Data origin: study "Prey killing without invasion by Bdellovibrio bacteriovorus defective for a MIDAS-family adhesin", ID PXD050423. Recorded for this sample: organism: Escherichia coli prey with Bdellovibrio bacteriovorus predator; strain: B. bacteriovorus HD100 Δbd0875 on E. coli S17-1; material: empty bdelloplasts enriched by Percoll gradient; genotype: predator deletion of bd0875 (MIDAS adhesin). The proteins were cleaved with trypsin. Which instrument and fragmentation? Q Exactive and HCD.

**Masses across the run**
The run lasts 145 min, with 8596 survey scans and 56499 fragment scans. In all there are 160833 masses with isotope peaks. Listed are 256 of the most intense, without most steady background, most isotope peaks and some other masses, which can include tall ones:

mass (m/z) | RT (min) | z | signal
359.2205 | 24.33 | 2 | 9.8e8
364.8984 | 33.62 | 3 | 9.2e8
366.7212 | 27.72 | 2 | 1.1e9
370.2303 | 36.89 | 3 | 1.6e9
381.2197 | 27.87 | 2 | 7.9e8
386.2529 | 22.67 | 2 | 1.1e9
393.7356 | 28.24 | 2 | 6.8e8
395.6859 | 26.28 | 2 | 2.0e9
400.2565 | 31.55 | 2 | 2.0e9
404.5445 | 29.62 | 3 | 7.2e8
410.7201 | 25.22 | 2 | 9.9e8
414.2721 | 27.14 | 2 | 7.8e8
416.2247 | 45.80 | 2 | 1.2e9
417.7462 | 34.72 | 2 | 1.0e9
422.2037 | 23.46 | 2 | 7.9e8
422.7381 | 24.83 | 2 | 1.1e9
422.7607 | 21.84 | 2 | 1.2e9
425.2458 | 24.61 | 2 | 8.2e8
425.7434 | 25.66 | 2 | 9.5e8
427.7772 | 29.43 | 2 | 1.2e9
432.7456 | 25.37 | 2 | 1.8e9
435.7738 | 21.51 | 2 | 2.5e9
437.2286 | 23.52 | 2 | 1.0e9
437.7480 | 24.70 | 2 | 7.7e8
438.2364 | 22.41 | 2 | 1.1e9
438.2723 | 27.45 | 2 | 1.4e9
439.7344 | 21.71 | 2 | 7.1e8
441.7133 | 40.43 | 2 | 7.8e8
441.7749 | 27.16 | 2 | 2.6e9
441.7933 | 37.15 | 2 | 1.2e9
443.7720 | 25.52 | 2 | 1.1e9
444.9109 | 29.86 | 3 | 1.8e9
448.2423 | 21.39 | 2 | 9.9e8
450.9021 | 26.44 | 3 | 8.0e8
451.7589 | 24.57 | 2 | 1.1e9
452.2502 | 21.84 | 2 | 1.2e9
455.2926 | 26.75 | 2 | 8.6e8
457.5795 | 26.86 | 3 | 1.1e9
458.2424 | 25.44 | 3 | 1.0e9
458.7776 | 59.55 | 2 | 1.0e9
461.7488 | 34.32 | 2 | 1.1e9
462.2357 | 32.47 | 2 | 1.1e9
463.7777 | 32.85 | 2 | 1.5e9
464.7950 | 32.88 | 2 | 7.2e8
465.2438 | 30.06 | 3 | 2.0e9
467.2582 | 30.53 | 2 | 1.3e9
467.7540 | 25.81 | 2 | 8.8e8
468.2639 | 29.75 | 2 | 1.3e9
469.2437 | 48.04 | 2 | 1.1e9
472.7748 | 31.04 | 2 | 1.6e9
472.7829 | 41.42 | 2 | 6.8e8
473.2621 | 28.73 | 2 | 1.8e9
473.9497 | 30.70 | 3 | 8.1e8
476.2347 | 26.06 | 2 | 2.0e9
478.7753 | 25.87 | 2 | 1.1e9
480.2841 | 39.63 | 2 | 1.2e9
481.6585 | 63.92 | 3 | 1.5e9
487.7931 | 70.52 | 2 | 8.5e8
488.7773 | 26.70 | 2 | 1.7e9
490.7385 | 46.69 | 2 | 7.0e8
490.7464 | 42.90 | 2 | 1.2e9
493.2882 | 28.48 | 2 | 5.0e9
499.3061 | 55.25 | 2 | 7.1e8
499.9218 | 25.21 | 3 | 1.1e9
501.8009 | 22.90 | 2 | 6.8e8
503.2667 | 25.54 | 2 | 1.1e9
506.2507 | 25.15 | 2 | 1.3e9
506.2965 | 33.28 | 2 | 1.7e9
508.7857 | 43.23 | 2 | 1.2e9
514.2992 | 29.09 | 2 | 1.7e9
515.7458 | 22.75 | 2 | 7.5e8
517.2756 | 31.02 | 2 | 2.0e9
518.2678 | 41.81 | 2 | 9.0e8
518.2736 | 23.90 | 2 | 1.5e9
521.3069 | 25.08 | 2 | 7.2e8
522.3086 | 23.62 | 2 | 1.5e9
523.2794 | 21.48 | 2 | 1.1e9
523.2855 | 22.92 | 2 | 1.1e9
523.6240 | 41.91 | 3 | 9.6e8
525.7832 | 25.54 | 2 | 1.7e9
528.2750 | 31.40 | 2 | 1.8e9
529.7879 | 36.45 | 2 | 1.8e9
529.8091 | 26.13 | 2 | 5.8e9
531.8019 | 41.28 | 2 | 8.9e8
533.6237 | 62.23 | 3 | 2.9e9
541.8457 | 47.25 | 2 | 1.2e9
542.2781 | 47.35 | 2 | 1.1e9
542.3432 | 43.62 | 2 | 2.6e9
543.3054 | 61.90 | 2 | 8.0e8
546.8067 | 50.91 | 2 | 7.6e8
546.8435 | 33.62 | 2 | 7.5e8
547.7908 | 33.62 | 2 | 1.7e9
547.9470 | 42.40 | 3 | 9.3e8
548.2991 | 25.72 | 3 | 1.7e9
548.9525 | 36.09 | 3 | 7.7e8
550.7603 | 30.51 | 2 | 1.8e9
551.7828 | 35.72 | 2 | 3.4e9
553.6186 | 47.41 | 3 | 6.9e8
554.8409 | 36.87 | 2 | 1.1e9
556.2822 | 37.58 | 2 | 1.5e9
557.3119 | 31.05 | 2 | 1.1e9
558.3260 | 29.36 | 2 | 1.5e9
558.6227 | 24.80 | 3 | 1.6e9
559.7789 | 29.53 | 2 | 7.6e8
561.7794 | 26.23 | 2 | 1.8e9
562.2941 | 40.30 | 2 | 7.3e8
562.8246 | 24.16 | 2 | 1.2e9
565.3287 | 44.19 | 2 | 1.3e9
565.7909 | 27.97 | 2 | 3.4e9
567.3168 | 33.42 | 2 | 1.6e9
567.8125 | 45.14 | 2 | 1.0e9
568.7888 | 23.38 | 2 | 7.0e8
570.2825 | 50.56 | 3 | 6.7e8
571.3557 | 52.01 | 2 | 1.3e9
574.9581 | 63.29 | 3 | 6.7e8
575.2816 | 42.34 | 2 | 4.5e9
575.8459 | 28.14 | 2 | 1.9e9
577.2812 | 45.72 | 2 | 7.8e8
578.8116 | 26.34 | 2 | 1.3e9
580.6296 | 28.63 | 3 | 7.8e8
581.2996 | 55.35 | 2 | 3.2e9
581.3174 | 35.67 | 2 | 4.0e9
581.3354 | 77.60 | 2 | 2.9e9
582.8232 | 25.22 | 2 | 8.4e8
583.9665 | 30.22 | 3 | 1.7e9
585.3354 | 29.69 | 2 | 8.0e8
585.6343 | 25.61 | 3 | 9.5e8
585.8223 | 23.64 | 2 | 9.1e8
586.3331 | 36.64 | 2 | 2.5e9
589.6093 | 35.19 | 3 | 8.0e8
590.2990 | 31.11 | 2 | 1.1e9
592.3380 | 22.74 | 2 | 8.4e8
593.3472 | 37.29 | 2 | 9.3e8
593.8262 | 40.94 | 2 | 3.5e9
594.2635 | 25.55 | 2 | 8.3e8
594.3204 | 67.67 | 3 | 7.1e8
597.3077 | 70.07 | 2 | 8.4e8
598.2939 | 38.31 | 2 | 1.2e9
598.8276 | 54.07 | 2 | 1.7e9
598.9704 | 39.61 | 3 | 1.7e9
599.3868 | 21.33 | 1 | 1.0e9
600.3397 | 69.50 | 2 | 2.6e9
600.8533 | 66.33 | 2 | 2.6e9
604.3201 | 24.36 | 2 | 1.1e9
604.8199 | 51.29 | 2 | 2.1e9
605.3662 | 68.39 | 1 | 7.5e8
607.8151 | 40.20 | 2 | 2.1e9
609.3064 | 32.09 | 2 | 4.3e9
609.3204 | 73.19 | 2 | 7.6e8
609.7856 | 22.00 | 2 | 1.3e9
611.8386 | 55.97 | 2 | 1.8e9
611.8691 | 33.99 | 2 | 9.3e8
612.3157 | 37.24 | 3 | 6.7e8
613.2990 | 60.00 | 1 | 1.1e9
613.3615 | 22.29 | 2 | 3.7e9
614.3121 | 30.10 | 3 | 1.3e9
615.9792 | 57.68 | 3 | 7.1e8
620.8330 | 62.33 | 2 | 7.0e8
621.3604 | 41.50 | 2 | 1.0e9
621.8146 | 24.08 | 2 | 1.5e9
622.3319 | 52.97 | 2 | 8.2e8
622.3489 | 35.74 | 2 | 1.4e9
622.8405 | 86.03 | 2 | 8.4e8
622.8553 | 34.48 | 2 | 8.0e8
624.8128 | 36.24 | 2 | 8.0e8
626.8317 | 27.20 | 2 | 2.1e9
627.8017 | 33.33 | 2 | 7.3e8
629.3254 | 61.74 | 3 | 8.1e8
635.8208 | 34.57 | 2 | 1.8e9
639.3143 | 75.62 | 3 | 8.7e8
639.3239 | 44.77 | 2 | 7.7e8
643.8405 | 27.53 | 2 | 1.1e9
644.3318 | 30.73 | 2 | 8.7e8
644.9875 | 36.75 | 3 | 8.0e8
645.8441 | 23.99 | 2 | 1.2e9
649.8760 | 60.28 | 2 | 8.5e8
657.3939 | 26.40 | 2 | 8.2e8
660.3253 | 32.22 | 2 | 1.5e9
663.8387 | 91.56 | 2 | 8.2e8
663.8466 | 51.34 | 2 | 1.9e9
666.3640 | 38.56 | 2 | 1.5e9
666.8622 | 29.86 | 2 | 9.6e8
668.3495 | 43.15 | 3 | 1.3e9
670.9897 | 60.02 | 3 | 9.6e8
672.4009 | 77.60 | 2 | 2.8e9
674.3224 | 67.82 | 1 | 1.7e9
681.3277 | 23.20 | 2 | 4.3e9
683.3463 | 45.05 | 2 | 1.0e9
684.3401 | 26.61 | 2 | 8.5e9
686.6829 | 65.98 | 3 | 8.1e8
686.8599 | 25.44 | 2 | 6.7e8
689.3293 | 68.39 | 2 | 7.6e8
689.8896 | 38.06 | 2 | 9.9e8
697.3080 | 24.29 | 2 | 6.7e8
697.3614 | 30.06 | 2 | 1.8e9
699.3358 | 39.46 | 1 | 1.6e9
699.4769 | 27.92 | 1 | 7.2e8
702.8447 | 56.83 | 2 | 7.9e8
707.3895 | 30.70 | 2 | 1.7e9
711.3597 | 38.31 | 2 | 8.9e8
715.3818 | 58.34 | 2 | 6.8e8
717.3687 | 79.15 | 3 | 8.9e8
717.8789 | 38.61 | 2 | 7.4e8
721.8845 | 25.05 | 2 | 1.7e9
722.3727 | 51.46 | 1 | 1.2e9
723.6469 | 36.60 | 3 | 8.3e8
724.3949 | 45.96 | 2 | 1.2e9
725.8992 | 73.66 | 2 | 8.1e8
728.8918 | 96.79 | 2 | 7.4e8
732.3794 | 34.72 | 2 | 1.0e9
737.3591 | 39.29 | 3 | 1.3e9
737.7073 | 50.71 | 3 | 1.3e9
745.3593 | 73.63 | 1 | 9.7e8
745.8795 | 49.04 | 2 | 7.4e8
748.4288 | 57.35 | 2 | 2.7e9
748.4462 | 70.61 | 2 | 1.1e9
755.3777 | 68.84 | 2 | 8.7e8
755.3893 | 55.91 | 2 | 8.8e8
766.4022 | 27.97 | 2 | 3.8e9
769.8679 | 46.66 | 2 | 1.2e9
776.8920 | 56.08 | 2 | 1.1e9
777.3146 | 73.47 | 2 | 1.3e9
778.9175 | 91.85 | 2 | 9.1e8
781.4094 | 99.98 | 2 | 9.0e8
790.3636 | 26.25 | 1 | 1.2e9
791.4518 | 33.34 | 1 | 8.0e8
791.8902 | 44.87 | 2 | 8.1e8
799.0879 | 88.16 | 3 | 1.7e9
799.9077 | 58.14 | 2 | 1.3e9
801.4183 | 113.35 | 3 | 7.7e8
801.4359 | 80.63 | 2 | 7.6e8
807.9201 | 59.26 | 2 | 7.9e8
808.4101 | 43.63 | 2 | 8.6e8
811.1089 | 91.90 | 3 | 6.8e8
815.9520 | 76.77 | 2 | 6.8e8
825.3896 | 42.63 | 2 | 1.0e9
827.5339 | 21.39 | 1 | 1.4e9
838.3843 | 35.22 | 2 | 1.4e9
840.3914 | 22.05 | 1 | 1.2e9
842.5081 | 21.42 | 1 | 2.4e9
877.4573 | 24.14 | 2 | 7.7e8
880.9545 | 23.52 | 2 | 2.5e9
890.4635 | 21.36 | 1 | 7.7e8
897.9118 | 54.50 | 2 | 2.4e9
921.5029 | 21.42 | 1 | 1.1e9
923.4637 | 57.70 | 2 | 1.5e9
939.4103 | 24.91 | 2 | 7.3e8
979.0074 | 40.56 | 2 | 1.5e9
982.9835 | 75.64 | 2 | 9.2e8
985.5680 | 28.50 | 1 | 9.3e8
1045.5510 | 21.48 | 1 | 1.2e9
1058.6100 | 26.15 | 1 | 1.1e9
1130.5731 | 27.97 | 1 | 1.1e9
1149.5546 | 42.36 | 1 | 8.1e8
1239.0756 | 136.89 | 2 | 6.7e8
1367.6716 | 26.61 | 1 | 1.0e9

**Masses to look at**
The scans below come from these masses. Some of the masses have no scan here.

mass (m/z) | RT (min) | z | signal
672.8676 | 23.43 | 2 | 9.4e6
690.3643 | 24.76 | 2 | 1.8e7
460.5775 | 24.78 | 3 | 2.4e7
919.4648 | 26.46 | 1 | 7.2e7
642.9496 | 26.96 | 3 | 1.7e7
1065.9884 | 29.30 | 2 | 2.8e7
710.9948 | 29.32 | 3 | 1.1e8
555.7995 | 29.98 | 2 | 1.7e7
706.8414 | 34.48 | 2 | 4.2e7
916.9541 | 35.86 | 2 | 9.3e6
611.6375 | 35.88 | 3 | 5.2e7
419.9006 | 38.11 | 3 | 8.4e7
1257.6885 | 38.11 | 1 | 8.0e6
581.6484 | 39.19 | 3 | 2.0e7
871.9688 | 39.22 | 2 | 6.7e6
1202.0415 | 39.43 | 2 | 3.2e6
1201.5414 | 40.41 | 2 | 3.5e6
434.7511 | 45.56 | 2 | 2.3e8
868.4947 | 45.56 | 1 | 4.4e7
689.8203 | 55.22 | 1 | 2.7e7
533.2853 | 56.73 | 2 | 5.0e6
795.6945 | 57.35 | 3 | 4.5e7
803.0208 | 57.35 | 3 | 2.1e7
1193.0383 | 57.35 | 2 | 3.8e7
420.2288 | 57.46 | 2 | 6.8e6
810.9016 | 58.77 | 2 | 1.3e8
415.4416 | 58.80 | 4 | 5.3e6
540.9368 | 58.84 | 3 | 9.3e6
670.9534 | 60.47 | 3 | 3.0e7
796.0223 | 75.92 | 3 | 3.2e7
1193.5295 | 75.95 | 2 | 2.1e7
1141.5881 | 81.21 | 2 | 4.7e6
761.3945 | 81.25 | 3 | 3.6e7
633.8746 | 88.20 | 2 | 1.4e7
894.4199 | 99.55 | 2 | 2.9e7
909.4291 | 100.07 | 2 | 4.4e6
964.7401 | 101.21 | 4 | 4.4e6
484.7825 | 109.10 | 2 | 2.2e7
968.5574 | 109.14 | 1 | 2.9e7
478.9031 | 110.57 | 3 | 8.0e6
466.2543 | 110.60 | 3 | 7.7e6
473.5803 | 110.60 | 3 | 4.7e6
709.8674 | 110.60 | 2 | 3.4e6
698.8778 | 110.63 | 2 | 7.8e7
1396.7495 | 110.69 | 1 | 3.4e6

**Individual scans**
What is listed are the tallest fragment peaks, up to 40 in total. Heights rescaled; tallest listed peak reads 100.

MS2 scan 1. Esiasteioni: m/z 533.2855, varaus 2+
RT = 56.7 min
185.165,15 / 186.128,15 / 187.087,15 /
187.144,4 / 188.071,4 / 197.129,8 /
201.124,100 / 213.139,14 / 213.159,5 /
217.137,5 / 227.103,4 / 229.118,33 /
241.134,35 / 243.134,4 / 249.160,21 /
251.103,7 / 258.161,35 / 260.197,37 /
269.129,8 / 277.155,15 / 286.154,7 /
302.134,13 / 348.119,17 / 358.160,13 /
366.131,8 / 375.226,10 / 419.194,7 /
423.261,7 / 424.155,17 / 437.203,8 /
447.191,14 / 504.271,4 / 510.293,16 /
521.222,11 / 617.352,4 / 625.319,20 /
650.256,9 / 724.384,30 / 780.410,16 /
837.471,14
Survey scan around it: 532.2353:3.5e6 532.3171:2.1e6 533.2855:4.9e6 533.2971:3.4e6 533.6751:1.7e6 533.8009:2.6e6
Candidate sequences: {"WVYLEDLK": 0.99}
Fragment ions:
258.161  a2+
260.197  y2+
286.154  b2+
375.226  y3+
504.271  y4+
617.352  y5+
780.410  y6+
Likely interfering peptide: DLIVDSYIK (2+, m/z 533.30): b2+ 229.118, y3+ 423.261, y4+ 510.293, y5+ 625.319, y7+ 837.471

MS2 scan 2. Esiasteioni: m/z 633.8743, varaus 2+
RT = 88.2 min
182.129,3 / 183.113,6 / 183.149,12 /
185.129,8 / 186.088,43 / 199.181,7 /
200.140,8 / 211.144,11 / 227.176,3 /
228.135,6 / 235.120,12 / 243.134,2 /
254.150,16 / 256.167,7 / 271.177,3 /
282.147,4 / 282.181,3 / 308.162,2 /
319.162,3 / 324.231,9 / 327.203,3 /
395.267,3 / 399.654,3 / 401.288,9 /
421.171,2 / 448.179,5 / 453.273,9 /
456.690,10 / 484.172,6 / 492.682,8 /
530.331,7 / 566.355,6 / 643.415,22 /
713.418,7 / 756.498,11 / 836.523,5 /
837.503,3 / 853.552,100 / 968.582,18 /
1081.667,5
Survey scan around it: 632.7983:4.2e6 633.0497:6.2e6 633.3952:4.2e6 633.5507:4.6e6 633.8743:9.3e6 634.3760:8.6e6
Candidate sequences: {"ANIDPIIELIR": 0.99}
Fragment ions:
183.149  PI-CO internal
186.088  b2+
199.181  II-CO internal
200.140  NI-CO internal
211.144  PI internal
227.176  II internal
228.135  NI internal
243.134  IE internal
271.177  a3+
282.147  b3-NH3+
324.231  PII internal
401.288  y3+
453.273  PIIE internal
530.331  y4+
566.355  PIIEL internal
643.415  y5+
756.498  y6+
836.523  y7-NH3+
853.552  y7+
968.582  y8+
1081.667  y9+

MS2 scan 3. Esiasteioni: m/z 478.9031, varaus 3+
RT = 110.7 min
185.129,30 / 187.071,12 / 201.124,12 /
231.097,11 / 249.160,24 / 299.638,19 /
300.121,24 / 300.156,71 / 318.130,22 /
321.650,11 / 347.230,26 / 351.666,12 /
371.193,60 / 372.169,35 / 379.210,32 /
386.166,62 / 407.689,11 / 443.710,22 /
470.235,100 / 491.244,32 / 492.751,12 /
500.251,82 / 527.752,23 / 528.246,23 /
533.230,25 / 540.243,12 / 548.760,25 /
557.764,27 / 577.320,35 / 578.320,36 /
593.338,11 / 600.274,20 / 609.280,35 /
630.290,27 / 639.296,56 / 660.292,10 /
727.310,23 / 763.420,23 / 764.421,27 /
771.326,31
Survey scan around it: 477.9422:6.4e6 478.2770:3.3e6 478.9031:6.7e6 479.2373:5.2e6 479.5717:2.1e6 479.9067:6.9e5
Candidate sequences: {"IYDLVEAITGFR + a calcium ion in place of two protons (+37.947 Da) (site open)": 0.30}
Fragment ions:
249.160  a2+
379.210  y3+
593.338  y5+
771.326  b6+

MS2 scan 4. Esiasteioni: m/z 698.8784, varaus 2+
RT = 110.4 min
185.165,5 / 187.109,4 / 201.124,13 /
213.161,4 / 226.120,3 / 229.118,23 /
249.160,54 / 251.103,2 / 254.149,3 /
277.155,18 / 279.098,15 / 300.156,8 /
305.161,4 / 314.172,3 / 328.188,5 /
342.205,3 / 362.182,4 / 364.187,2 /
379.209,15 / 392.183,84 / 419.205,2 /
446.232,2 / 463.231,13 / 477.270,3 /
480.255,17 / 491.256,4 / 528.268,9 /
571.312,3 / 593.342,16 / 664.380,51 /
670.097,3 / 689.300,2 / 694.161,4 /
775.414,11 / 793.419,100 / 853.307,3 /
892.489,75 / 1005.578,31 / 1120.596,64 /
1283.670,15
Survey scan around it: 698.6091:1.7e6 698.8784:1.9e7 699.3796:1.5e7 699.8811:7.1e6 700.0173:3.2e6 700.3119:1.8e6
Candidate sequences: {"IYDLVEAITGFR": 0.99}
Fragment ions:
185.165  LV-CO internal
201.124  DL-CO internal
213.161  LV internal
229.118  DL internal
249.160  a2+
251.103  YD-CO internal
277.155  b2+
279.098  YD internal
300.156  VEA internal
305.161  y2-NH3+
314.172  EAI internal
328.188  DLV internal
342.205  LVE internal
362.182  y3-NH3+
364.187  a3+
379.209  y3+
392.183  b3+
463.231  y4-NH3+
480.255  y4+
593.342  y5+
664.380  y6+
775.414  y7-H2O+
793.419  y7+
892.489  y8+
1005.578  y9+
1120.596  y10+
1283.670  y11+

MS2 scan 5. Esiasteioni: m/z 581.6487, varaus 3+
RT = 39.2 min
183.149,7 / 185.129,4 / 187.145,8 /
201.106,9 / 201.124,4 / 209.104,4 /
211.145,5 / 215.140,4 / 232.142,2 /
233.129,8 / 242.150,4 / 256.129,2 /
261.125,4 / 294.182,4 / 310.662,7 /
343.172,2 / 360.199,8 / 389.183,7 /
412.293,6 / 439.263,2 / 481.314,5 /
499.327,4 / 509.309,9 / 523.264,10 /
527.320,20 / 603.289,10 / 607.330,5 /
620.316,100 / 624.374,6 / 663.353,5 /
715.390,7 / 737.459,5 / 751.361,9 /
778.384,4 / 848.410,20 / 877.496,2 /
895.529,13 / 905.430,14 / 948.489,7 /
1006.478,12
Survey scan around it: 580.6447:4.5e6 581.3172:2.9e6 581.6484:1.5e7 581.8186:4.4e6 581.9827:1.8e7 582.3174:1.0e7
Candidate sequences: {"KVALDPLTGPMPYQGR": 0.99}
Fragment ions:
185.129  AL internal
187.145  LT-CO internal
211.145  b2-NH3+
215.140  LT internal
232.142  y2+
233.129  PY-CO internal
256.129  TGP internal
261.125  PY internal
310.662  y5++
343.172  y3-NH3+
360.199  y3+
389.183  PYQ internal
412.293  b4+
439.263  b9-H2O++
499.327  a5+
509.309  b5-H2O+
523.264  y4+
527.320  b5+
603.289  y5-NH3+
620.316  y5+
624.374  b6+
737.459  b7+
751.361  y6+
848.410  y7+
895.529  b9+
905.430  y8+
1006.478  y9+

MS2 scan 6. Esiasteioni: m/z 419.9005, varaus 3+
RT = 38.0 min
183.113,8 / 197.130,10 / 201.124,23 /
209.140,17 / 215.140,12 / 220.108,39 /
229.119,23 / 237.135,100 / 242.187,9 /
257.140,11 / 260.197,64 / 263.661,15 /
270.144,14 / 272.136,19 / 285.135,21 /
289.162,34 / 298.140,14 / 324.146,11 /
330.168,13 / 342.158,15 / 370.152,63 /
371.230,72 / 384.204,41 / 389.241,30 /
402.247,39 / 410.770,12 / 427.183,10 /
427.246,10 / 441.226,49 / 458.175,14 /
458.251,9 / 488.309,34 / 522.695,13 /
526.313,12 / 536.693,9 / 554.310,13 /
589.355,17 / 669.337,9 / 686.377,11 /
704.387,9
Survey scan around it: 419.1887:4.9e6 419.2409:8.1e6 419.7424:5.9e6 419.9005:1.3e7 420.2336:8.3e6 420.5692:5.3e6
Candidate sequences: {"VHFGIDTVELK": 0.99}
Fragment ions:
183.113  TV-H2O internal
201.124  TV internal
209.140  a2+
229.119  ID internal
237.135  b2+
242.187  y2-H2O+
257.140  HF-CO internal
260.197  y2+
285.135  HF internal
330.168  IDT internal
342.158  HFG internal
371.230  y3-H2O+
384.204  b3+
389.241  y3+
441.226  b4+
488.309  y4+
526.313  a5+
554.310  b5+
589.355  y5+
669.337  b6+
686.377  y6-H2O+
704.387  y6+

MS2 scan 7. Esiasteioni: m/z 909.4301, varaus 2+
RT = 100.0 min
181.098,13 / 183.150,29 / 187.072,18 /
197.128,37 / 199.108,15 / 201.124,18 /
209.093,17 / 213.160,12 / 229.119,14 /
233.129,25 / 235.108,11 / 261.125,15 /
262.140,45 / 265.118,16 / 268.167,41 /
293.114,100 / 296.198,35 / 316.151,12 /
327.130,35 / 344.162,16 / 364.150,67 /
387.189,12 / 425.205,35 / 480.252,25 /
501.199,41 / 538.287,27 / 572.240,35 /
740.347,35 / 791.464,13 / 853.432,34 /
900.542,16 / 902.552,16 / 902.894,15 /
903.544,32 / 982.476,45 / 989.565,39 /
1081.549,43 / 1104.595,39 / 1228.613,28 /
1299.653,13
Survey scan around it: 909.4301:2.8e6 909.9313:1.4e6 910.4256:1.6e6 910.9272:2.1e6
Candidate sequences: {"EPYEAFVELSDLYDK": 0.99}
Fragment ions:
199.108  a2+
209.093  b2-H2O+
262.140  y2+
316.151  LSD internal
364.150  YEA internal
425.205  y3+
501.199  b4-H2O+
538.287  y4+
572.240  b5-H2O+
740.347  y6+
853.432  y7+
982.476  y8+
1081.549  y9+
1228.613  y10+
1299.653  y11+

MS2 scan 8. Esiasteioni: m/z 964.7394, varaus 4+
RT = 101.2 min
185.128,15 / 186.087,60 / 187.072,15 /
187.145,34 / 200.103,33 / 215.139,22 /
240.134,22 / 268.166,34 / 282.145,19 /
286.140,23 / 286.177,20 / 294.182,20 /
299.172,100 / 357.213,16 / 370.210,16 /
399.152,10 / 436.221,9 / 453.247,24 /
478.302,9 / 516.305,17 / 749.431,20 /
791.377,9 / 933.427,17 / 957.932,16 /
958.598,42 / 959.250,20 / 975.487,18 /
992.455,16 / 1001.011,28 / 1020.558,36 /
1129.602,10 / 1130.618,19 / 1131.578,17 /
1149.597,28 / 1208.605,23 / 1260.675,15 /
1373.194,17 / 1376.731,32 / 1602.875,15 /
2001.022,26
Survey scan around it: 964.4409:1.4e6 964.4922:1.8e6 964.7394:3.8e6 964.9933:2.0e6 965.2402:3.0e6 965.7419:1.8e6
Candidate sequences: {"NALATIAQAQEESLGDN(+0.98)KPADDLLNLEGVDRDLAFK": 0.80}
Fragment ions:
185.128  AL internal
186.087  b2+
187.072  AD internal
187.145  TI-CO internal
200.103  AQ internal
215.139  TI internal
268.166  LAT-H2O internal
282.145  b3-NH3+
286.140  LGD internal
286.177  LAT internal
294.182  y2+
299.172  b3+
357.213  ALAT internal
370.210  b4+
399.152  PADD internal
453.247  b5-H2O+
478.302  y4+
749.431  y6+
1001.011  y18++
1020.558  y9+
1131.578  y10-H2O+
1149.597  y10+
1208.605  y22++
1373.194  y25++
1376.731  y12+
1602.875  y14+
2001.022  y18+

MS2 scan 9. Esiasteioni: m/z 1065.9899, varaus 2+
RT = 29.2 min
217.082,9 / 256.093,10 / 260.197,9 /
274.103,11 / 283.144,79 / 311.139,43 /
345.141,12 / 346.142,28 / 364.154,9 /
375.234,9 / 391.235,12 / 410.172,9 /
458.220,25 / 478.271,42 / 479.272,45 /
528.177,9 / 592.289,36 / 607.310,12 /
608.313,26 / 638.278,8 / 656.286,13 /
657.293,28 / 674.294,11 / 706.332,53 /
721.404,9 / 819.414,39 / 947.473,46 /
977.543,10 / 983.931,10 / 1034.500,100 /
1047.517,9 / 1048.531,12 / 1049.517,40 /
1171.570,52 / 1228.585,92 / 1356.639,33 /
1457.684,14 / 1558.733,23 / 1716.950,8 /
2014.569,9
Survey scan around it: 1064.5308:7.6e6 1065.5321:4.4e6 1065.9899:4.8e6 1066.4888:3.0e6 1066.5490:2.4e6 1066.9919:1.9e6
Candidate sequences: {"YFFDTTQGHSQINGC(+57.02)TVR": 0.99}
Fragment ions:
217.082  DT internal
283.144  a2+
311.139  b2+
375.234  y3+
410.172  FFD internal
592.289  y5+
674.294  b5+
706.332  y6+
819.414  y7+
947.473  y8+
1034.500  y9+
1171.570  y10+
1228.585  y11+
1356.639  y12+
1457.684  y13+
1558.733  y14+

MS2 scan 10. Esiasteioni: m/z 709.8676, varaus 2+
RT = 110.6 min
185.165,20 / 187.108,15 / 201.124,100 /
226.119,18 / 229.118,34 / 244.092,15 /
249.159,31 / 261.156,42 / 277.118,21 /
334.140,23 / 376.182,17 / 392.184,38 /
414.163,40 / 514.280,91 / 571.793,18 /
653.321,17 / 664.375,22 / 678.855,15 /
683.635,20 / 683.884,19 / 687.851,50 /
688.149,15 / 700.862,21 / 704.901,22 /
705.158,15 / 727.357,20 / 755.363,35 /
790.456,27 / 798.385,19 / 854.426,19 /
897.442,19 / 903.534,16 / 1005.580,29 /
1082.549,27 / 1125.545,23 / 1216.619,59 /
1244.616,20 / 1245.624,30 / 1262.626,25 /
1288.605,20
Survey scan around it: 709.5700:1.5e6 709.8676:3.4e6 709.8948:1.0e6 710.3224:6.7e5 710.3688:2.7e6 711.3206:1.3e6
Candidate sequences: {"IYDLVEAITGFR with a sodium ion in place of a proton (+21.982 Da); the site is not settled": 0.30}
Fragment ions:
249.159  a2+
414.163  b3+
571.793  y10++
653.321  y11++
664.375  y6+
700.862  precursor-H2O++
755.363  b6+
1005.580  y9+
1125.545  y10-NH3+
1216.619  a11+
1244.616  b11+
1245.624  b11+ iso1
1288.605  y11-NH3+

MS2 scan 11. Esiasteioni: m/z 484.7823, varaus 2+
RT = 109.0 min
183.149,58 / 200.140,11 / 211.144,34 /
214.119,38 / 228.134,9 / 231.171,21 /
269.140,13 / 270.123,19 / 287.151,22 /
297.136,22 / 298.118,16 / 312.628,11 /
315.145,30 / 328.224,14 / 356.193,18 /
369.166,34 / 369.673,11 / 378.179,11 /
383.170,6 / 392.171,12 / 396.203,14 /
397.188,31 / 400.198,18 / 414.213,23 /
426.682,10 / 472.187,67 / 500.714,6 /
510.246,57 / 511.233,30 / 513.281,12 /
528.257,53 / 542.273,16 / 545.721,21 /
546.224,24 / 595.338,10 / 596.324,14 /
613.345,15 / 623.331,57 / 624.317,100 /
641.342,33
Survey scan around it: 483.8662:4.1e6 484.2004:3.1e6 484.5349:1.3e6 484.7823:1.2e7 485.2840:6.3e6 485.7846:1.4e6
Candidate sequences: {"QWVNLPLV": 0.99}
Fragment ions:
183.149  LP-CO internal
200.140  NL-CO internal
211.144  LP internal
214.119  VN internal
228.134  NL internal
231.171  y2+
287.151  a2+
297.136  b2-H2O+
298.118  b2-NH3+
315.145  b2+
328.224  y3+
396.203  b3-H2O+
397.188  b3-NH3+
400.198  WVN internal
414.213  b3+
510.246  b4-H2O+
511.233  b4-NH3+
513.281  WVNL internal
528.257  b4+
613.345  a5+
623.331  b5-H2O+
624.317  b5-NH3+
641.342  b5+

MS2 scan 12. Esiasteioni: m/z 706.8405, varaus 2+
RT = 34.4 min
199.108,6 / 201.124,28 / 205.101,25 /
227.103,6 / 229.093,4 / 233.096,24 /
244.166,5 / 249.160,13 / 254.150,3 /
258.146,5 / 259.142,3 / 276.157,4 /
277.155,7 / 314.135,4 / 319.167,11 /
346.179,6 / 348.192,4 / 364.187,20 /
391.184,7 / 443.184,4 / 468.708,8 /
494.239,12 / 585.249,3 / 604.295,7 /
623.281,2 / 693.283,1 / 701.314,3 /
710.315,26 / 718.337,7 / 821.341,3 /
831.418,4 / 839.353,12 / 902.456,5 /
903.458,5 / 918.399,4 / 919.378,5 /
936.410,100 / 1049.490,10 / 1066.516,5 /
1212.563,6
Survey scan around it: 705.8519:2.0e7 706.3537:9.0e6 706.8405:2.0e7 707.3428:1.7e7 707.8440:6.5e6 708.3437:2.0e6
Candidate sequences: {"SLYLPESESMTR": 0.99}
Fragment ions:
199.108  PE-CO internal
201.124  b2+
205.101  MT-CO internal
227.103  PE internal
233.096  MT internal
249.160  LY-CO internal
259.142  y2-NH3+
277.155  LY internal
314.135  PES internal
346.179  b3-H2O+
364.187  b3+
468.708  y8++
494.239  y4+
623.281  y5+
693.283  y6-NH3+
710.315  y6+
821.341  y7-H2O+
839.353  y7+
918.399  y8-H2O+
919.378  y8-NH3+
936.410  y8+
1049.490  y9+
1212.563  y10+

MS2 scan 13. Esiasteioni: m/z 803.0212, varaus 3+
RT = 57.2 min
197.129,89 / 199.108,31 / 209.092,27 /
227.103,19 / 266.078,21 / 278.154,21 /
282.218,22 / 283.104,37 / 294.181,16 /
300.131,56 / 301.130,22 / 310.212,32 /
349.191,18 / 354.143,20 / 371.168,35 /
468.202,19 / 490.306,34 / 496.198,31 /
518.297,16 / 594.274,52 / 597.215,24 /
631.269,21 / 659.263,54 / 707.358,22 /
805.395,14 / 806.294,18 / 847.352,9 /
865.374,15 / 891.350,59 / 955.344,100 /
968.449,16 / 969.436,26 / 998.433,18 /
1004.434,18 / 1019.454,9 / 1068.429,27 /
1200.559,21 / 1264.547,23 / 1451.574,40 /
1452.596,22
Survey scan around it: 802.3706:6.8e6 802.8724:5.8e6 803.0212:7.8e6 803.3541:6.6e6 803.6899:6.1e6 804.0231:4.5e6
Candidate sequences: {"NGQAVGTNTIGSSEAC(+57.02)MLGGMAMK and a sodium ion in place of a proton (+21.982 Da), position not fixed by the fragments": 0.40}
Fragment ions:
278.154  y2+
283.104  b3-NH3+
300.131  b3+
349.191  y3+
354.143  b4-NH3+
371.168  b4+
594.274  y6+
707.358  y7+
998.433  y9+
1451.574  y14+

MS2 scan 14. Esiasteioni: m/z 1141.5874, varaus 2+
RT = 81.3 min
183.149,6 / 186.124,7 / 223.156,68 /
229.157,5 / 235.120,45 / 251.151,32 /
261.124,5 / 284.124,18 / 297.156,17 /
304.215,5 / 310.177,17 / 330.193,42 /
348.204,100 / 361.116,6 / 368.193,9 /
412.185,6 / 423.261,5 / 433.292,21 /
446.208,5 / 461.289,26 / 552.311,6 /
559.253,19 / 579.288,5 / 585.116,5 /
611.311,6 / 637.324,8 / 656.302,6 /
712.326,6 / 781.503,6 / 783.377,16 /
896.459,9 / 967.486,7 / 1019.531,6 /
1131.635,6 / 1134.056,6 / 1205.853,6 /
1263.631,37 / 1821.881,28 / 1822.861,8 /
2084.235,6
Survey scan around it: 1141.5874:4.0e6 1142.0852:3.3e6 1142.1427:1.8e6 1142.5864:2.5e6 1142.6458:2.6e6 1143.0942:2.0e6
Candidate sequences: {"LPHIPADQFPAQALAC(+57.02)ELYK": 0.99}
Fragment ions:
183.149  a2+
223.156  HI-CO internal
235.120  PH internal
251.151  HI internal
284.124  PAD internal
297.156  PAQ internal
310.177  y2+
330.193  b3-H2O+
348.204  b3+
361.116  AC(+57.02)E internal
368.193  PAQA internal
412.185  PADQ internal
423.261  y3+
433.292  a4+
461.289  b4+
552.311  y4+
559.253  PADQF internal
656.302  PADQFP internal
712.326  y5+
783.377  y6+
896.459  y7+
967.486  y8+
1019.531  b9+
1263.631  y11+
1821.881  y16+

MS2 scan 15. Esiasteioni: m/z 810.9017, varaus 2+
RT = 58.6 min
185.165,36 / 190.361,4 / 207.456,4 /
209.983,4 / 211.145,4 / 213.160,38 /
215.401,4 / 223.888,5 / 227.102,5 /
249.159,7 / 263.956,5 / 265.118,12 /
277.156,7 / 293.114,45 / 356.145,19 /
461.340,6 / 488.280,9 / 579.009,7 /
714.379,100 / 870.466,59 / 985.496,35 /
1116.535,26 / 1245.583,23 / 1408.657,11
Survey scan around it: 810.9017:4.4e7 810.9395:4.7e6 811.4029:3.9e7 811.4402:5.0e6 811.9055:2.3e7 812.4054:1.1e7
Candidate sequences: {"VLYEMDGVPEELAR": 0.99}
Fragment ions:
185.165  a2+
213.160  b2+
227.102  PE internal
249.159  LY-CO internal
265.118  YE-CO internal
277.156  LY internal
293.114  YE internal
356.145  PEE internal
488.280  y4+
714.379  y6+
870.466  y8+
985.496  y9+
1116.535  y10+
1245.583  y11+
1408.657  y12+

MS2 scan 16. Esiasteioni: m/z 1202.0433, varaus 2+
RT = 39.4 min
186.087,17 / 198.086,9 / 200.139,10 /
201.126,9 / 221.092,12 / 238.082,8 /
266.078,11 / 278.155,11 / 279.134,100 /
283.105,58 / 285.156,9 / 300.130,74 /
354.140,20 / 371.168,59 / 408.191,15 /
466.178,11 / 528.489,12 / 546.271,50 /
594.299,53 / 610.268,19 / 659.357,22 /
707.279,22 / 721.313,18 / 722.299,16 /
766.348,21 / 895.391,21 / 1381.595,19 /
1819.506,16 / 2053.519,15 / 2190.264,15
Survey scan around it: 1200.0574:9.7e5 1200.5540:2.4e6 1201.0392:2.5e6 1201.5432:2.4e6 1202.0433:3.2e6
Candidate sequences: {"NGQAVGTNTIGSSEAC(+57.02)MLGGM(+15.99)AMK picked at isotope +2": 0.45, "NGQAVGTNTIGSSEAC(+57.02)MLGGMAM(+15.99)K picked at isotope +2": 0.10}
Fragment ions, assuming the first:
278.155  y2+
283.105  b3-NH3+
300.130  b3+
354.140  b4-NH3+
371.168  b4+
546.271  y6-CH4SO+
610.268  y6+
659.357  y7-CH4SO+
1381.595  y14-CH4SO+

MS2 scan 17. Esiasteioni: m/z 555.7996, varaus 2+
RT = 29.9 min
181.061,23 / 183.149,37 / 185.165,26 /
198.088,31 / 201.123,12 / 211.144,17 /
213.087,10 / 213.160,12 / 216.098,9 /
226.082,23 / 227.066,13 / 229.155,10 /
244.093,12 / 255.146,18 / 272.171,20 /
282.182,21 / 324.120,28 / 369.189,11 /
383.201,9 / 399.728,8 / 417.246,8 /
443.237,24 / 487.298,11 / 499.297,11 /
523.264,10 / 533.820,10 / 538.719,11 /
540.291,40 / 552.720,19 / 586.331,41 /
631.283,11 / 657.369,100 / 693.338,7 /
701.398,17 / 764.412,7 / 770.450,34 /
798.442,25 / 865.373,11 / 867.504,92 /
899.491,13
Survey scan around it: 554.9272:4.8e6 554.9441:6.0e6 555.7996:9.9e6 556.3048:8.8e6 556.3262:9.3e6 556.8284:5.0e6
Candidate sequences: {"QDPLASLNPR": 0.99}
Fragment ions:
183.149  PL-CO internal
201.123  SL internal
211.144  PL internal
213.087  DP internal
216.098  a2+
226.082  b2-H2O+
227.066  b2-NH3+
244.093  b2+
255.146  y2-NH3+
272.171  y2+
282.182  PLA internal
324.120  b3-NH3+
369.189  y3-NH3+
499.297  y4+
586.331  y5+
657.369  y6+
770.450  y7+
867.504  y8+

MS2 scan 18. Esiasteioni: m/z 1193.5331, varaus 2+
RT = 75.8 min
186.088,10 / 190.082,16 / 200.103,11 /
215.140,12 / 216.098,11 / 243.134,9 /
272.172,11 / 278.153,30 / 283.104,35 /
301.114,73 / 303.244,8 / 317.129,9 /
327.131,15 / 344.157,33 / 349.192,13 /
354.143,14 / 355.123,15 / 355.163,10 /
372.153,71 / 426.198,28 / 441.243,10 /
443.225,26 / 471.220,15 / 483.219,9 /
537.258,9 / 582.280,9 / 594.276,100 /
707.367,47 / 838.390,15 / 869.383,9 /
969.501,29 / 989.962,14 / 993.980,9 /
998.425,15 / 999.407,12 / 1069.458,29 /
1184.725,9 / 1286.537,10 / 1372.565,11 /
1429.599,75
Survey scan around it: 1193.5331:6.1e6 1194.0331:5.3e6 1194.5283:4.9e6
Candidate sequences: {"N(+0.98)GQAVGTNTIGSSEAC(+57.02)MLGGMAMK": 0.95}
Fragment ions:
186.088  GQ internal
200.103  QA internal
215.140  TI internal
216.098  TN internal
278.153  y2+
283.104  b3-H2O+
301.114  b3+
317.129  GGMA internal
344.157  a4+
349.192  y3+
354.143  b4-H2O+
355.123  b4-NH3+
372.153  b4+
443.225  a5+
471.220  b5+
537.258  y5+
594.276  y6+
707.367  y7+
838.390  y8+
998.425  y9+
1069.458  y10+
1372.565  y13+
1429.599  y14+

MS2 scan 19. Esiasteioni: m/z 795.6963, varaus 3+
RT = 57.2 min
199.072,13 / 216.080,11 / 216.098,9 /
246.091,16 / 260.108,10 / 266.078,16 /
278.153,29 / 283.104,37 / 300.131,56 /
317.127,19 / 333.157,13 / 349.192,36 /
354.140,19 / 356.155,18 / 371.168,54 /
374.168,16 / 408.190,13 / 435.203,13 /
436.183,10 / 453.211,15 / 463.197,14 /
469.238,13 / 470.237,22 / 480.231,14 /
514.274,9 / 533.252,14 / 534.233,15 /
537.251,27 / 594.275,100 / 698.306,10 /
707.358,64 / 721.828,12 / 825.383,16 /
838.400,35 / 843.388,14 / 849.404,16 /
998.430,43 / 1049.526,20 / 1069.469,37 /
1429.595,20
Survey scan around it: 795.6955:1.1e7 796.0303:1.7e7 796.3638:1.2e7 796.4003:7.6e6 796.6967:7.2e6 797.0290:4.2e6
Against scan 18, the neutral mass is about 0.98 Da lighter. Recurring here: that scan's y3+, y5+, y6+, y7+, y8+, y9+, y10+ and y14+. Moved by the same mass: that scan's b3+ to 300.131, b4+ to 371.168, b5+ to 470.237.
Candidate sequences: {"NGQAVGTNTIGSSEAC(+57.02)MLGGMAMK": 0.99}
Fragment ions:
216.098  TN internal
246.091  GGM internal
260.108  GMA internal
278.153  y2+
283.104  b3-NH3+
300.131  b3+
317.127  GGMA internal
349.192  y3+
354.140  b4-NH3+
371.168  b4+
374.168  GTNT internal
453.211  b5-NH3+
470.237  b5+
480.231  y4+
537.251  y5+
594.275  y6+
707.358  y7+
825.383  b9-H2O+
838.400  y8+
843.388  b9+
998.430  y9+
1069.469  y10+
1429.595  y14+

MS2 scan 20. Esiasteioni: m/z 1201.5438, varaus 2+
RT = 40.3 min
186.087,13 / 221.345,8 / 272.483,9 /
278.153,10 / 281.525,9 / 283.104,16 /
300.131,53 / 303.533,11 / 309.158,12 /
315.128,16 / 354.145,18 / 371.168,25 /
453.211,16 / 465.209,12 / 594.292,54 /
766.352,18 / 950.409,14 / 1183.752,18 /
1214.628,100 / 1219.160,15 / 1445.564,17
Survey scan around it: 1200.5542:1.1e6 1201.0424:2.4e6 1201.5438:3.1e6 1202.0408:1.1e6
Candidate sequences: {"NGQAVGTNTIGSSEAC(+57.02)M(+15.99)LGGMAMK picked at isotope +1": 0.40, "NGQAVGTNTIGSSEAC(+57.02)MLGGM(+15.99)AMK picked at isotope +1": 0.15}
Fragment ions, assuming the first:
278.153  y2+
283.104  b3-NH3+
300.131  b3+
354.145  b4-NH3+
371.168  b4+
453.211  b5-NH3+
1445.564  y14+

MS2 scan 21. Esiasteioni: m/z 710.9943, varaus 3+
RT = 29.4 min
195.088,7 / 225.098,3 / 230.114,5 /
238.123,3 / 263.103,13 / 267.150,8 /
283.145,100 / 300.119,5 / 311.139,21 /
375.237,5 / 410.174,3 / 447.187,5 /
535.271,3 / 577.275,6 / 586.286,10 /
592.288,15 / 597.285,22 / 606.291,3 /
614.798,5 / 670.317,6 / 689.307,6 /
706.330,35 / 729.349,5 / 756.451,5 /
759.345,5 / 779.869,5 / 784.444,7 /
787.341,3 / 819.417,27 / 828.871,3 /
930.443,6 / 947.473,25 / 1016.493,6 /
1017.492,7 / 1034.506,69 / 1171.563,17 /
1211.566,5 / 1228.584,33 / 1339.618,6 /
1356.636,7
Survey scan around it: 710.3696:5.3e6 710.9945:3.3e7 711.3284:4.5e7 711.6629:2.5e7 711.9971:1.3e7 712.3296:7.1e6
The same neutral mass as scan 9, in a different charge state and at about the same time. The peaks in common include scan 9's y5+, y6+, y7+, y8+, y9+, y10+, y11+ and y12+.
Candidate sequences: {"YFFDTTQGHSQINGC(+57.02)TVR": 0.99}
Fragment ions:
195.088  GH internal
225.098  HS internal
230.114  TQ internal
263.103  FD internal
283.145  a2+
311.139  b2+
375.237  y3+
410.174  FFD internal
535.271  y4+
577.275  y10-H2O++
586.286  y10++
592.288  y5+
614.798  y11++
670.317  y12-NH3++
689.307  y6-NH3+
706.330  y6+
729.349  y13++
779.869  y14++
819.417  y7+
828.871  y15-NH3++
930.443  y8-NH3+
947.473  y8+
1016.493  y9-H2O+
1017.492  y9-H2O+ iso1
1034.506  y9+
1171.563  y10+
1211.566  y11-NH3+
1228.584  y11+
1339.618  y12-NH3+
1356.636  y12+

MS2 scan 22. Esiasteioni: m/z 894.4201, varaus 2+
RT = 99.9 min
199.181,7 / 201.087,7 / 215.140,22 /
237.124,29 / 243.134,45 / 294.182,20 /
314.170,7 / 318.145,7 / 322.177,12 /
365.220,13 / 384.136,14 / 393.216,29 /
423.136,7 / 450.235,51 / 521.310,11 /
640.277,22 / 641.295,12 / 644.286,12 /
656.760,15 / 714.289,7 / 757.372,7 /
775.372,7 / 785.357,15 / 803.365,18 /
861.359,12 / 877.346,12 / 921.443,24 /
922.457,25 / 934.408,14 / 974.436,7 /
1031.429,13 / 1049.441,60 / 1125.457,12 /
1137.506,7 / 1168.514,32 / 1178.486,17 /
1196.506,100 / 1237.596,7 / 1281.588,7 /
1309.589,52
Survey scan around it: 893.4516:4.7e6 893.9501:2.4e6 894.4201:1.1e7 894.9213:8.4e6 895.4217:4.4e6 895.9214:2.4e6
Candidate sequences: {"ATYTQTHMDFIIEAF": 0.90}
Fragment ions:
201.087  EA internal
215.140  IE-CO internal
237.124  y2+
243.134  IE internal
314.170  IEA internal
318.145  b3-H2O+
384.136  HMD internal
775.372  a7+
785.357  b7-H2O+
803.365  b7+
934.408  b8+
1031.429  b9-H2O+
1049.441  b9+
1168.514  a10+
1178.486  b10-H2O+
1196.506  b10+
1281.588  a11+
1309.589  b11+

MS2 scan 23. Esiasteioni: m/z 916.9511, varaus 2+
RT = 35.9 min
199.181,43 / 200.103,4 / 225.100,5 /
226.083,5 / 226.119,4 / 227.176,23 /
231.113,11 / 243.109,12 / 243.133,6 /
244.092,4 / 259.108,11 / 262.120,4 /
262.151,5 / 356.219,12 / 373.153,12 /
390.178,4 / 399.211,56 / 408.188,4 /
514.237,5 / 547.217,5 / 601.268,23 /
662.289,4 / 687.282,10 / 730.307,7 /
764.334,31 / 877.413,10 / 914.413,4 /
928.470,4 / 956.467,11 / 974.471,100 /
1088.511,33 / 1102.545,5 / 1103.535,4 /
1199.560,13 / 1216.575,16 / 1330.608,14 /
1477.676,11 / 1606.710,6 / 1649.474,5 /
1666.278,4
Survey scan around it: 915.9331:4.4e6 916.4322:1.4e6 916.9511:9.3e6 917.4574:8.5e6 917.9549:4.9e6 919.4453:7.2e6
Candidate sequences: {"IIEFNQNPLYSDHSR": 0.99}
Fragment ions:
199.181  a2+
225.100  HS internal
227.176  b2+
243.109  NQ internal
243.133  IE internal
262.120  FN internal
262.151  y2+
356.219  b3+
390.178  FNQ internal
399.211  y3+
514.237  y4+
601.268  y5+
764.334  y6+
877.413  y7+
956.467  b8+
974.471  y8+
1088.511  y9+
1199.560  y10-NH3+
1216.575  y10+
1330.608  y11+
1477.676  y12+
1606.710  y13+

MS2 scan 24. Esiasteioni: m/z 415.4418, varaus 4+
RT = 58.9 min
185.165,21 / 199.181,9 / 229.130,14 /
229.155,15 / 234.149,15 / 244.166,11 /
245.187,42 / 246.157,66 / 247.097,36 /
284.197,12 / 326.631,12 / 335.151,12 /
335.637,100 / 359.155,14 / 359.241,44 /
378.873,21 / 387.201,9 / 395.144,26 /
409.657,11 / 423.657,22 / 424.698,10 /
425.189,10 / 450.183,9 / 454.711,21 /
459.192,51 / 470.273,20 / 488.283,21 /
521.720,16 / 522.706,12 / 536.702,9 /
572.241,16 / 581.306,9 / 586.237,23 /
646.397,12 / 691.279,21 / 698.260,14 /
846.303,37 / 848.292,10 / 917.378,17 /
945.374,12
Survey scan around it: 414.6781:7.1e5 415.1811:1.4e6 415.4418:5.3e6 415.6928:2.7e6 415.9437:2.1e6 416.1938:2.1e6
Candidate sequences: {"VLYEMDGVPEELAR and a calcium ion in place of two protons (+37.947 Da), position not fixed by the fragments": 0.40}
Fragment ions:
185.165  a2+
229.130  y2-NH3+
246.157  y2+
359.241  y3+
470.273  y4-H2O+
488.283  y4+
846.303  b7+
917.378  a8+
945.374  b8+

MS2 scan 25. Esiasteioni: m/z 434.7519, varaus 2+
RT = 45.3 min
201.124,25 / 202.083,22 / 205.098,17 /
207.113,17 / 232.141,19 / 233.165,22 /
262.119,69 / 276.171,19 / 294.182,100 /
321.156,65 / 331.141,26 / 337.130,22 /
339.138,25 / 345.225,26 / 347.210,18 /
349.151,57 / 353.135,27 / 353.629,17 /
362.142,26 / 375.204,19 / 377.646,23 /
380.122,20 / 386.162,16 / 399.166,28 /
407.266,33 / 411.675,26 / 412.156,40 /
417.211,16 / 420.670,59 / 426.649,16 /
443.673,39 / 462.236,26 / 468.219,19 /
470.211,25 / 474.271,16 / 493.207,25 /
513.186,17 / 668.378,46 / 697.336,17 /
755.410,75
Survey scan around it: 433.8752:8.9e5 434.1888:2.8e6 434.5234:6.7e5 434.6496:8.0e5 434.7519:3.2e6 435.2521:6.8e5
Candidate sequences: {"LSGGFLFK": 0.99}
Fragment ions:
201.124  b2+
202.083  SGG internal
262.119  GGF internal
276.171  y2-H2O+
294.182  y2+
349.151  SGGF internal
375.204  GGFL internal
407.266  y3+
462.236  b5+
668.378  y6+
755.410  y7+

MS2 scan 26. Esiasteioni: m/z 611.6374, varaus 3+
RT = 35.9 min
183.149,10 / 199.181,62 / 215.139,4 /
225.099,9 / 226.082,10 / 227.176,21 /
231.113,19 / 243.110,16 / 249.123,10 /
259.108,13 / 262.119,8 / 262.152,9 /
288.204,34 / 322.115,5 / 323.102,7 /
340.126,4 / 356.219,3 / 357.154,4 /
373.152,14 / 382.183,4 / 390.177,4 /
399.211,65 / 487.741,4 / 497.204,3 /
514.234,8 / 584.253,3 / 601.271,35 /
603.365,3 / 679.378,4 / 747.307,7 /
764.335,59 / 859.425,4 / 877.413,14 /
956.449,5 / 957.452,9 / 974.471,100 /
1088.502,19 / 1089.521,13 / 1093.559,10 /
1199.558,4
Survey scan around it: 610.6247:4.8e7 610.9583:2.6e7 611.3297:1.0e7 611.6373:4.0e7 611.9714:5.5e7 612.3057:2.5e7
Same neutral mass as scan 23, in a different charge state and at about the same time. The peaks in common include scan 23's y2+, y3+, y4+, y5+, y6+, y7+, y8+ and y9+.
Candidate sequences: {"IIEFNQNPLYSDHSR": 0.99}
Fragment ions:
199.181  a2+
225.099  HS internal
227.176  b2+
243.110  NQ internal
262.119  FN internal
262.152  y2+
322.115  SDH-H2O internal
340.126  SDH internal
356.219  b3+
357.154  NQN internal
382.183  y3-NH3+
390.177  FNQ internal
399.211  y3+
487.741  y8++
497.204  y4-NH3+
514.234  y4+
601.271  y5+
747.307  y6-NH3+
764.335  y6+
859.425  b7+
877.413  y7+
956.449  y8-H2O+
957.452  y8-NH3+
974.471  y8+
1088.502  y9+
1199.558  y10-NH3+

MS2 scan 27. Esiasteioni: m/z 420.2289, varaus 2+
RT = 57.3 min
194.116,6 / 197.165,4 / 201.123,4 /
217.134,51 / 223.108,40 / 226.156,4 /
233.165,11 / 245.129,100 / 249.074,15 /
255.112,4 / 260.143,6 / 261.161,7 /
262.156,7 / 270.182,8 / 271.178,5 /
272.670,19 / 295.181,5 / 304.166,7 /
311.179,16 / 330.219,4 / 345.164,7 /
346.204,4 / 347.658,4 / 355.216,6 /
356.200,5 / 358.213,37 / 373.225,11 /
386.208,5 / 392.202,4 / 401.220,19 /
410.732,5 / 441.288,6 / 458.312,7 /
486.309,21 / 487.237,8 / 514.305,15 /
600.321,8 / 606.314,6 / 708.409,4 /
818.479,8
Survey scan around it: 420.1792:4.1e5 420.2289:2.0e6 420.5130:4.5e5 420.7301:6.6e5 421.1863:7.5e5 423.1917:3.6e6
Candidate sequences: {"MKPFIFG": 0.45}
Fragment ions:
223.108  y2+
260.143  b2+
487.237  b4-NH3+
600.321  b5-NH3+
708.409  y6+

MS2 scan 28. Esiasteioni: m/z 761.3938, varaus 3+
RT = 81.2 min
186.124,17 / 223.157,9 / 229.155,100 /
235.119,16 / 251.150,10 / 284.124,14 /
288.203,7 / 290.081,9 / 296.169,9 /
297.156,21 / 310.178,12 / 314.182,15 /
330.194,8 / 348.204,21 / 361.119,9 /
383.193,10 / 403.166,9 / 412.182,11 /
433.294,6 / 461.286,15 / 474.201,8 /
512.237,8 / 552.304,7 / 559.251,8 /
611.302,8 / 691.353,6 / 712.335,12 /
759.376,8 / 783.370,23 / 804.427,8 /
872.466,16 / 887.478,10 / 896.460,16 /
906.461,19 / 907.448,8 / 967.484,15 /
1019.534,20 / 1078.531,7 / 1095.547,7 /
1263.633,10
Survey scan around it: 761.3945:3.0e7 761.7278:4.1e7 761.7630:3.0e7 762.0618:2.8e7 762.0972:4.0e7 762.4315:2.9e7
The same neutral mass as scan 14, at another charge and at about the same time. Shared peaks include scan 14's b9+, y2+, y4+, y5+, y6+, y7+, y8+ and y11+.
Candidate sequences: {"LPHIPADQFPAQALAC(+57.02)ELYK": 0.99}
Fragment ions:
284.124  PAD internal
297.156  PAQ internal
310.178  y2+
330.194  b3-H2O+
348.204  b3+
361.119  AC(+57.02)E internal
403.166  C(+57.02)EL internal
412.182  PADQ internal
433.294  a4+
461.286  b4+
474.201  LAC(+57.02)E internal
552.304  y4+
559.251  PADQF internal
691.353  y18+++
712.335  y5+
783.370  y6+
872.466  b8+
896.460  y7+
967.484  y8+
1019.534  b9+
1078.531  y9-NH3+
1095.547  y9+
1263.633  y11+

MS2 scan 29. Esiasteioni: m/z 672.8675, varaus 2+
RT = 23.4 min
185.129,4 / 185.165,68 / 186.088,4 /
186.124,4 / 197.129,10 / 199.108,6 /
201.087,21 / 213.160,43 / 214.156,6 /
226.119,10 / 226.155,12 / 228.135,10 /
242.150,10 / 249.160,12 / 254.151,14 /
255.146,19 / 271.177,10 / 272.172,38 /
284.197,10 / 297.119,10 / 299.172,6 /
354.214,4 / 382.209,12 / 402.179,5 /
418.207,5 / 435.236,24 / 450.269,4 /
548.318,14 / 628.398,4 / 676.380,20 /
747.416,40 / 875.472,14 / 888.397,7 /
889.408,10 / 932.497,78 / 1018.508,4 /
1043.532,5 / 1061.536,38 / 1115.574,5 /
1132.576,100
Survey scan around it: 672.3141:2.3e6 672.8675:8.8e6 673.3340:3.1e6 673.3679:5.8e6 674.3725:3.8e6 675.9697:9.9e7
Candidate sequences: {"LVAEGQAQLYPR": 0.99}
Fragment ions:
185.165  a2+
186.088  GQ internal
201.087  AE internal
213.160  b2+
214.156  QL-CO internal
242.150  QL internal
255.146  y2-NH3+
272.172  y2+
284.197  b3+
418.207  y3-NH3+
435.236  y3+
548.318  y4+
676.380  y5+
747.416  y6+
875.472  y7+
932.497  y8+
1043.532  y9-H2O+
1061.536  y9+
1132.576  y10+

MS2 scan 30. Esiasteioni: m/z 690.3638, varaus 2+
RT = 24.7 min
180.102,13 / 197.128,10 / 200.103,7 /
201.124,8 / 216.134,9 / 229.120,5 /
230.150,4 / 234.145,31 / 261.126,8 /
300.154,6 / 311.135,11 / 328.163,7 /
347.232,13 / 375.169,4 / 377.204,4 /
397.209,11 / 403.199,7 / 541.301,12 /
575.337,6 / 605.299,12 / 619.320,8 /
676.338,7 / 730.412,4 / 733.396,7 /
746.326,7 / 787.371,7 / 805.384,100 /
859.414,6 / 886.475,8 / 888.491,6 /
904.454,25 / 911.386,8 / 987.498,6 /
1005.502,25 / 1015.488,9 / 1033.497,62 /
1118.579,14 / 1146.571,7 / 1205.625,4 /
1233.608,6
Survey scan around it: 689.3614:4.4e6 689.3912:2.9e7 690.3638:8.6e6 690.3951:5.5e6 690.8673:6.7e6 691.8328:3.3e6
Candidate sequences: {"ERGYLADVELSK": 0.99}
Fragment ions:
201.124  LS internal
216.134  y2-H2O+
229.120  VE internal
234.145  y2+
300.154  LAD internal
347.232  y3+
403.199  b7++
575.337  y5+
619.320  b5+
787.371  b7-H2O+
805.384  b7+
904.454  b8+
1005.502  a9+
1015.488  b9-H2O+
1033.497  b9+
1118.579  a10+
1146.571  b10+
1233.608  b11+

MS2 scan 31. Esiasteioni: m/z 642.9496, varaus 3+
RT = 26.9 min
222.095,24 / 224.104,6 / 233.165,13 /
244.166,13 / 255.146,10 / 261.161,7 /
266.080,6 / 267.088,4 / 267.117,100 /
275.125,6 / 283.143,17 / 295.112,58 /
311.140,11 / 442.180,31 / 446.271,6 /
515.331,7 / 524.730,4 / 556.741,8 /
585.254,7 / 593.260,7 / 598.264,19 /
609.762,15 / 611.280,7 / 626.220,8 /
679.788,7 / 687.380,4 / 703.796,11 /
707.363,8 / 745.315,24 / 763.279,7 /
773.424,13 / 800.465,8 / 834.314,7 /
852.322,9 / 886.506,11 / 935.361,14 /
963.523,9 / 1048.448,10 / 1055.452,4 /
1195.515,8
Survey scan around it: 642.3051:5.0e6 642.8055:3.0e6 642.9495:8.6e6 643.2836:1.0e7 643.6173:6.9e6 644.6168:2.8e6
Candidate sequences: {"MYFLTAHHC(+57.02)GMGTASTAA": 0.60}
Fragment ions:
233.165  FL-CO internal
261.161  FL internal
267.117  a2+
275.125  HH internal
283.143  YF-CO internal
295.112  b2+
311.140  YF internal
442.180  b3+
609.762  b10++
703.796  b12++
745.315  b13-H2O++

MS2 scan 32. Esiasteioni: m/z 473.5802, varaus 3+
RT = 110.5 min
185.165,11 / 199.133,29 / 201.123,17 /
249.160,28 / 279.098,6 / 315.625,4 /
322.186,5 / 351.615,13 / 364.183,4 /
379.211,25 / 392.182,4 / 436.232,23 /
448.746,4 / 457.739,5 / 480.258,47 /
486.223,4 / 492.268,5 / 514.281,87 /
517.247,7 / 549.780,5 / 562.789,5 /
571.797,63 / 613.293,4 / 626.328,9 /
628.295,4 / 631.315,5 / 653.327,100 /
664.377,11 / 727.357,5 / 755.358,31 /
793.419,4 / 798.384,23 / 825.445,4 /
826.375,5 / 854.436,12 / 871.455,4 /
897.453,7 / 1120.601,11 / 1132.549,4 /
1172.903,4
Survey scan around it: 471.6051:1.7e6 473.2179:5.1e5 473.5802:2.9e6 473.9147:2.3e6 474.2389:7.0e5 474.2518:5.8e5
Candidate sequences: unknown

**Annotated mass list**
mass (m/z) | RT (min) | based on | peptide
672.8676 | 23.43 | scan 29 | LVAEGQAQLYPR
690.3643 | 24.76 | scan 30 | ERGYLADVELSK
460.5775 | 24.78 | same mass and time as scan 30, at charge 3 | ERGYLADVELSK
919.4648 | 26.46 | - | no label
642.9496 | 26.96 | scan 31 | MYFLTAHHC(+57.02)GMGTASTAA (uncertain)
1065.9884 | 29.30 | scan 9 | YFFDTTQGHSQINGC(+57.02)TVR
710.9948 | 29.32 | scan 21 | YFFDTTQGHSQINGC(+57.02)TVR
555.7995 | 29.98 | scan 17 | QDPLASLNPR
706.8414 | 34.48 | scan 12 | SLYLPESESMTR
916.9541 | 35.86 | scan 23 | IIEFNQNPLYSDHSR
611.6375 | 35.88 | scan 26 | IIEFNQNPLYSDHSR
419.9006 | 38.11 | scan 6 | VHFGIDTVELK
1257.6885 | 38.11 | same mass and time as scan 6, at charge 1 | VHFGIDTVELK
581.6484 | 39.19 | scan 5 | KVALDPLTGPMPYQGR
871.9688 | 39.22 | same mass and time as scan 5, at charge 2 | KVALDPLTGPMPYQGR
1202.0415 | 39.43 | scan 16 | NGQAVGTNTIGSSEAC(+57.02)MLGGM(+15.99)AMK picked at isotope +2 (only a guess)
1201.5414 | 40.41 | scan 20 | NGQAVGTNTIGSSEAC(+57.02)M(+15.99)LGGMAMK picked at isotope +1 (only a guess)
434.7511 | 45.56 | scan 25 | LSGGFLFK
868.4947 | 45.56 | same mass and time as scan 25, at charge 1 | LSGGFLFK
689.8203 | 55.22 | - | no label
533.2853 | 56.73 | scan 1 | WVYLEDLK
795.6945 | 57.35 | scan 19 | NGQAVGTNTIGSSEAC(+57.02)MLGGMAMK
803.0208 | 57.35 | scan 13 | NGQAVGTNTIGSSEAC(+57.02)MLGGMAMK and a sodium ion in place of a proton (+21.982 Da), position not fixed by the fragments (only a guess)
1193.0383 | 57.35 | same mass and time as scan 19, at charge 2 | NGQAVGTNTIGSSEAC(+57.02)MLGGMAMK
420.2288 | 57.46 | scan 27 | MKPFIFG (only a guess)
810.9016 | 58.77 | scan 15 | VLYEMDGVPEELAR
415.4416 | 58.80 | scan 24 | VLYEMDGVPEELAR, carrying a calcium ion in place of two protons (+37.947 Da) at an undetermined site (only a guess)
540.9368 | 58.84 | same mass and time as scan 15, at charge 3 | VLYEMDGVPEELAR
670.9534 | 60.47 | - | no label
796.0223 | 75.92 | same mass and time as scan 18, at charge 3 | N(+0.98)GQAVGTNTIGSSEAC(+57.02)MLGGMAMK
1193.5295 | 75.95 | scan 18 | N(+0.98)GQAVGTNTIGSSEAC(+57.02)MLGGMAMK
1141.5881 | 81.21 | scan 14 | LPHIPADQFPAQALAC(+57.02)ELYK
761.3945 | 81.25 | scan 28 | LPHIPADQFPAQALAC(+57.02)ELYK
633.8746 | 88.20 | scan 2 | ANIDPIIELIR
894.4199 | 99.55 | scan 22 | ATYTQTHMDFIIEAF
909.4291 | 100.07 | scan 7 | EPYEAFVELSDLYDK
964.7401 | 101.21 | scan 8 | NALATIAQAQEESLGDN(+0.98)KPADDLLNLEGVDRDLAFK (uncertain)
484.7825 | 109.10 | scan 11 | QWVNLPLV
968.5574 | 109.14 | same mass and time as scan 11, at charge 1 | QWVNLPLV
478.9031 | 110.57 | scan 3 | IYDLVEAITGFR with a calcium ion in place of two protons (+37.947 Da); the site is not settled (only a guess)
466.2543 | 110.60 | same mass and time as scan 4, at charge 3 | IYDLVEAITGFR
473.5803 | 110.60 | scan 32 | no label
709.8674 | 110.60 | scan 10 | IYDLVEAITGFR, carrying a sodium ion in place of a proton (+21.982 Da) at an undetermined site (only a guess)
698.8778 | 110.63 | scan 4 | IYDLVEAITGFR
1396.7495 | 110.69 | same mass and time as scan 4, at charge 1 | IYDLVEAITGFR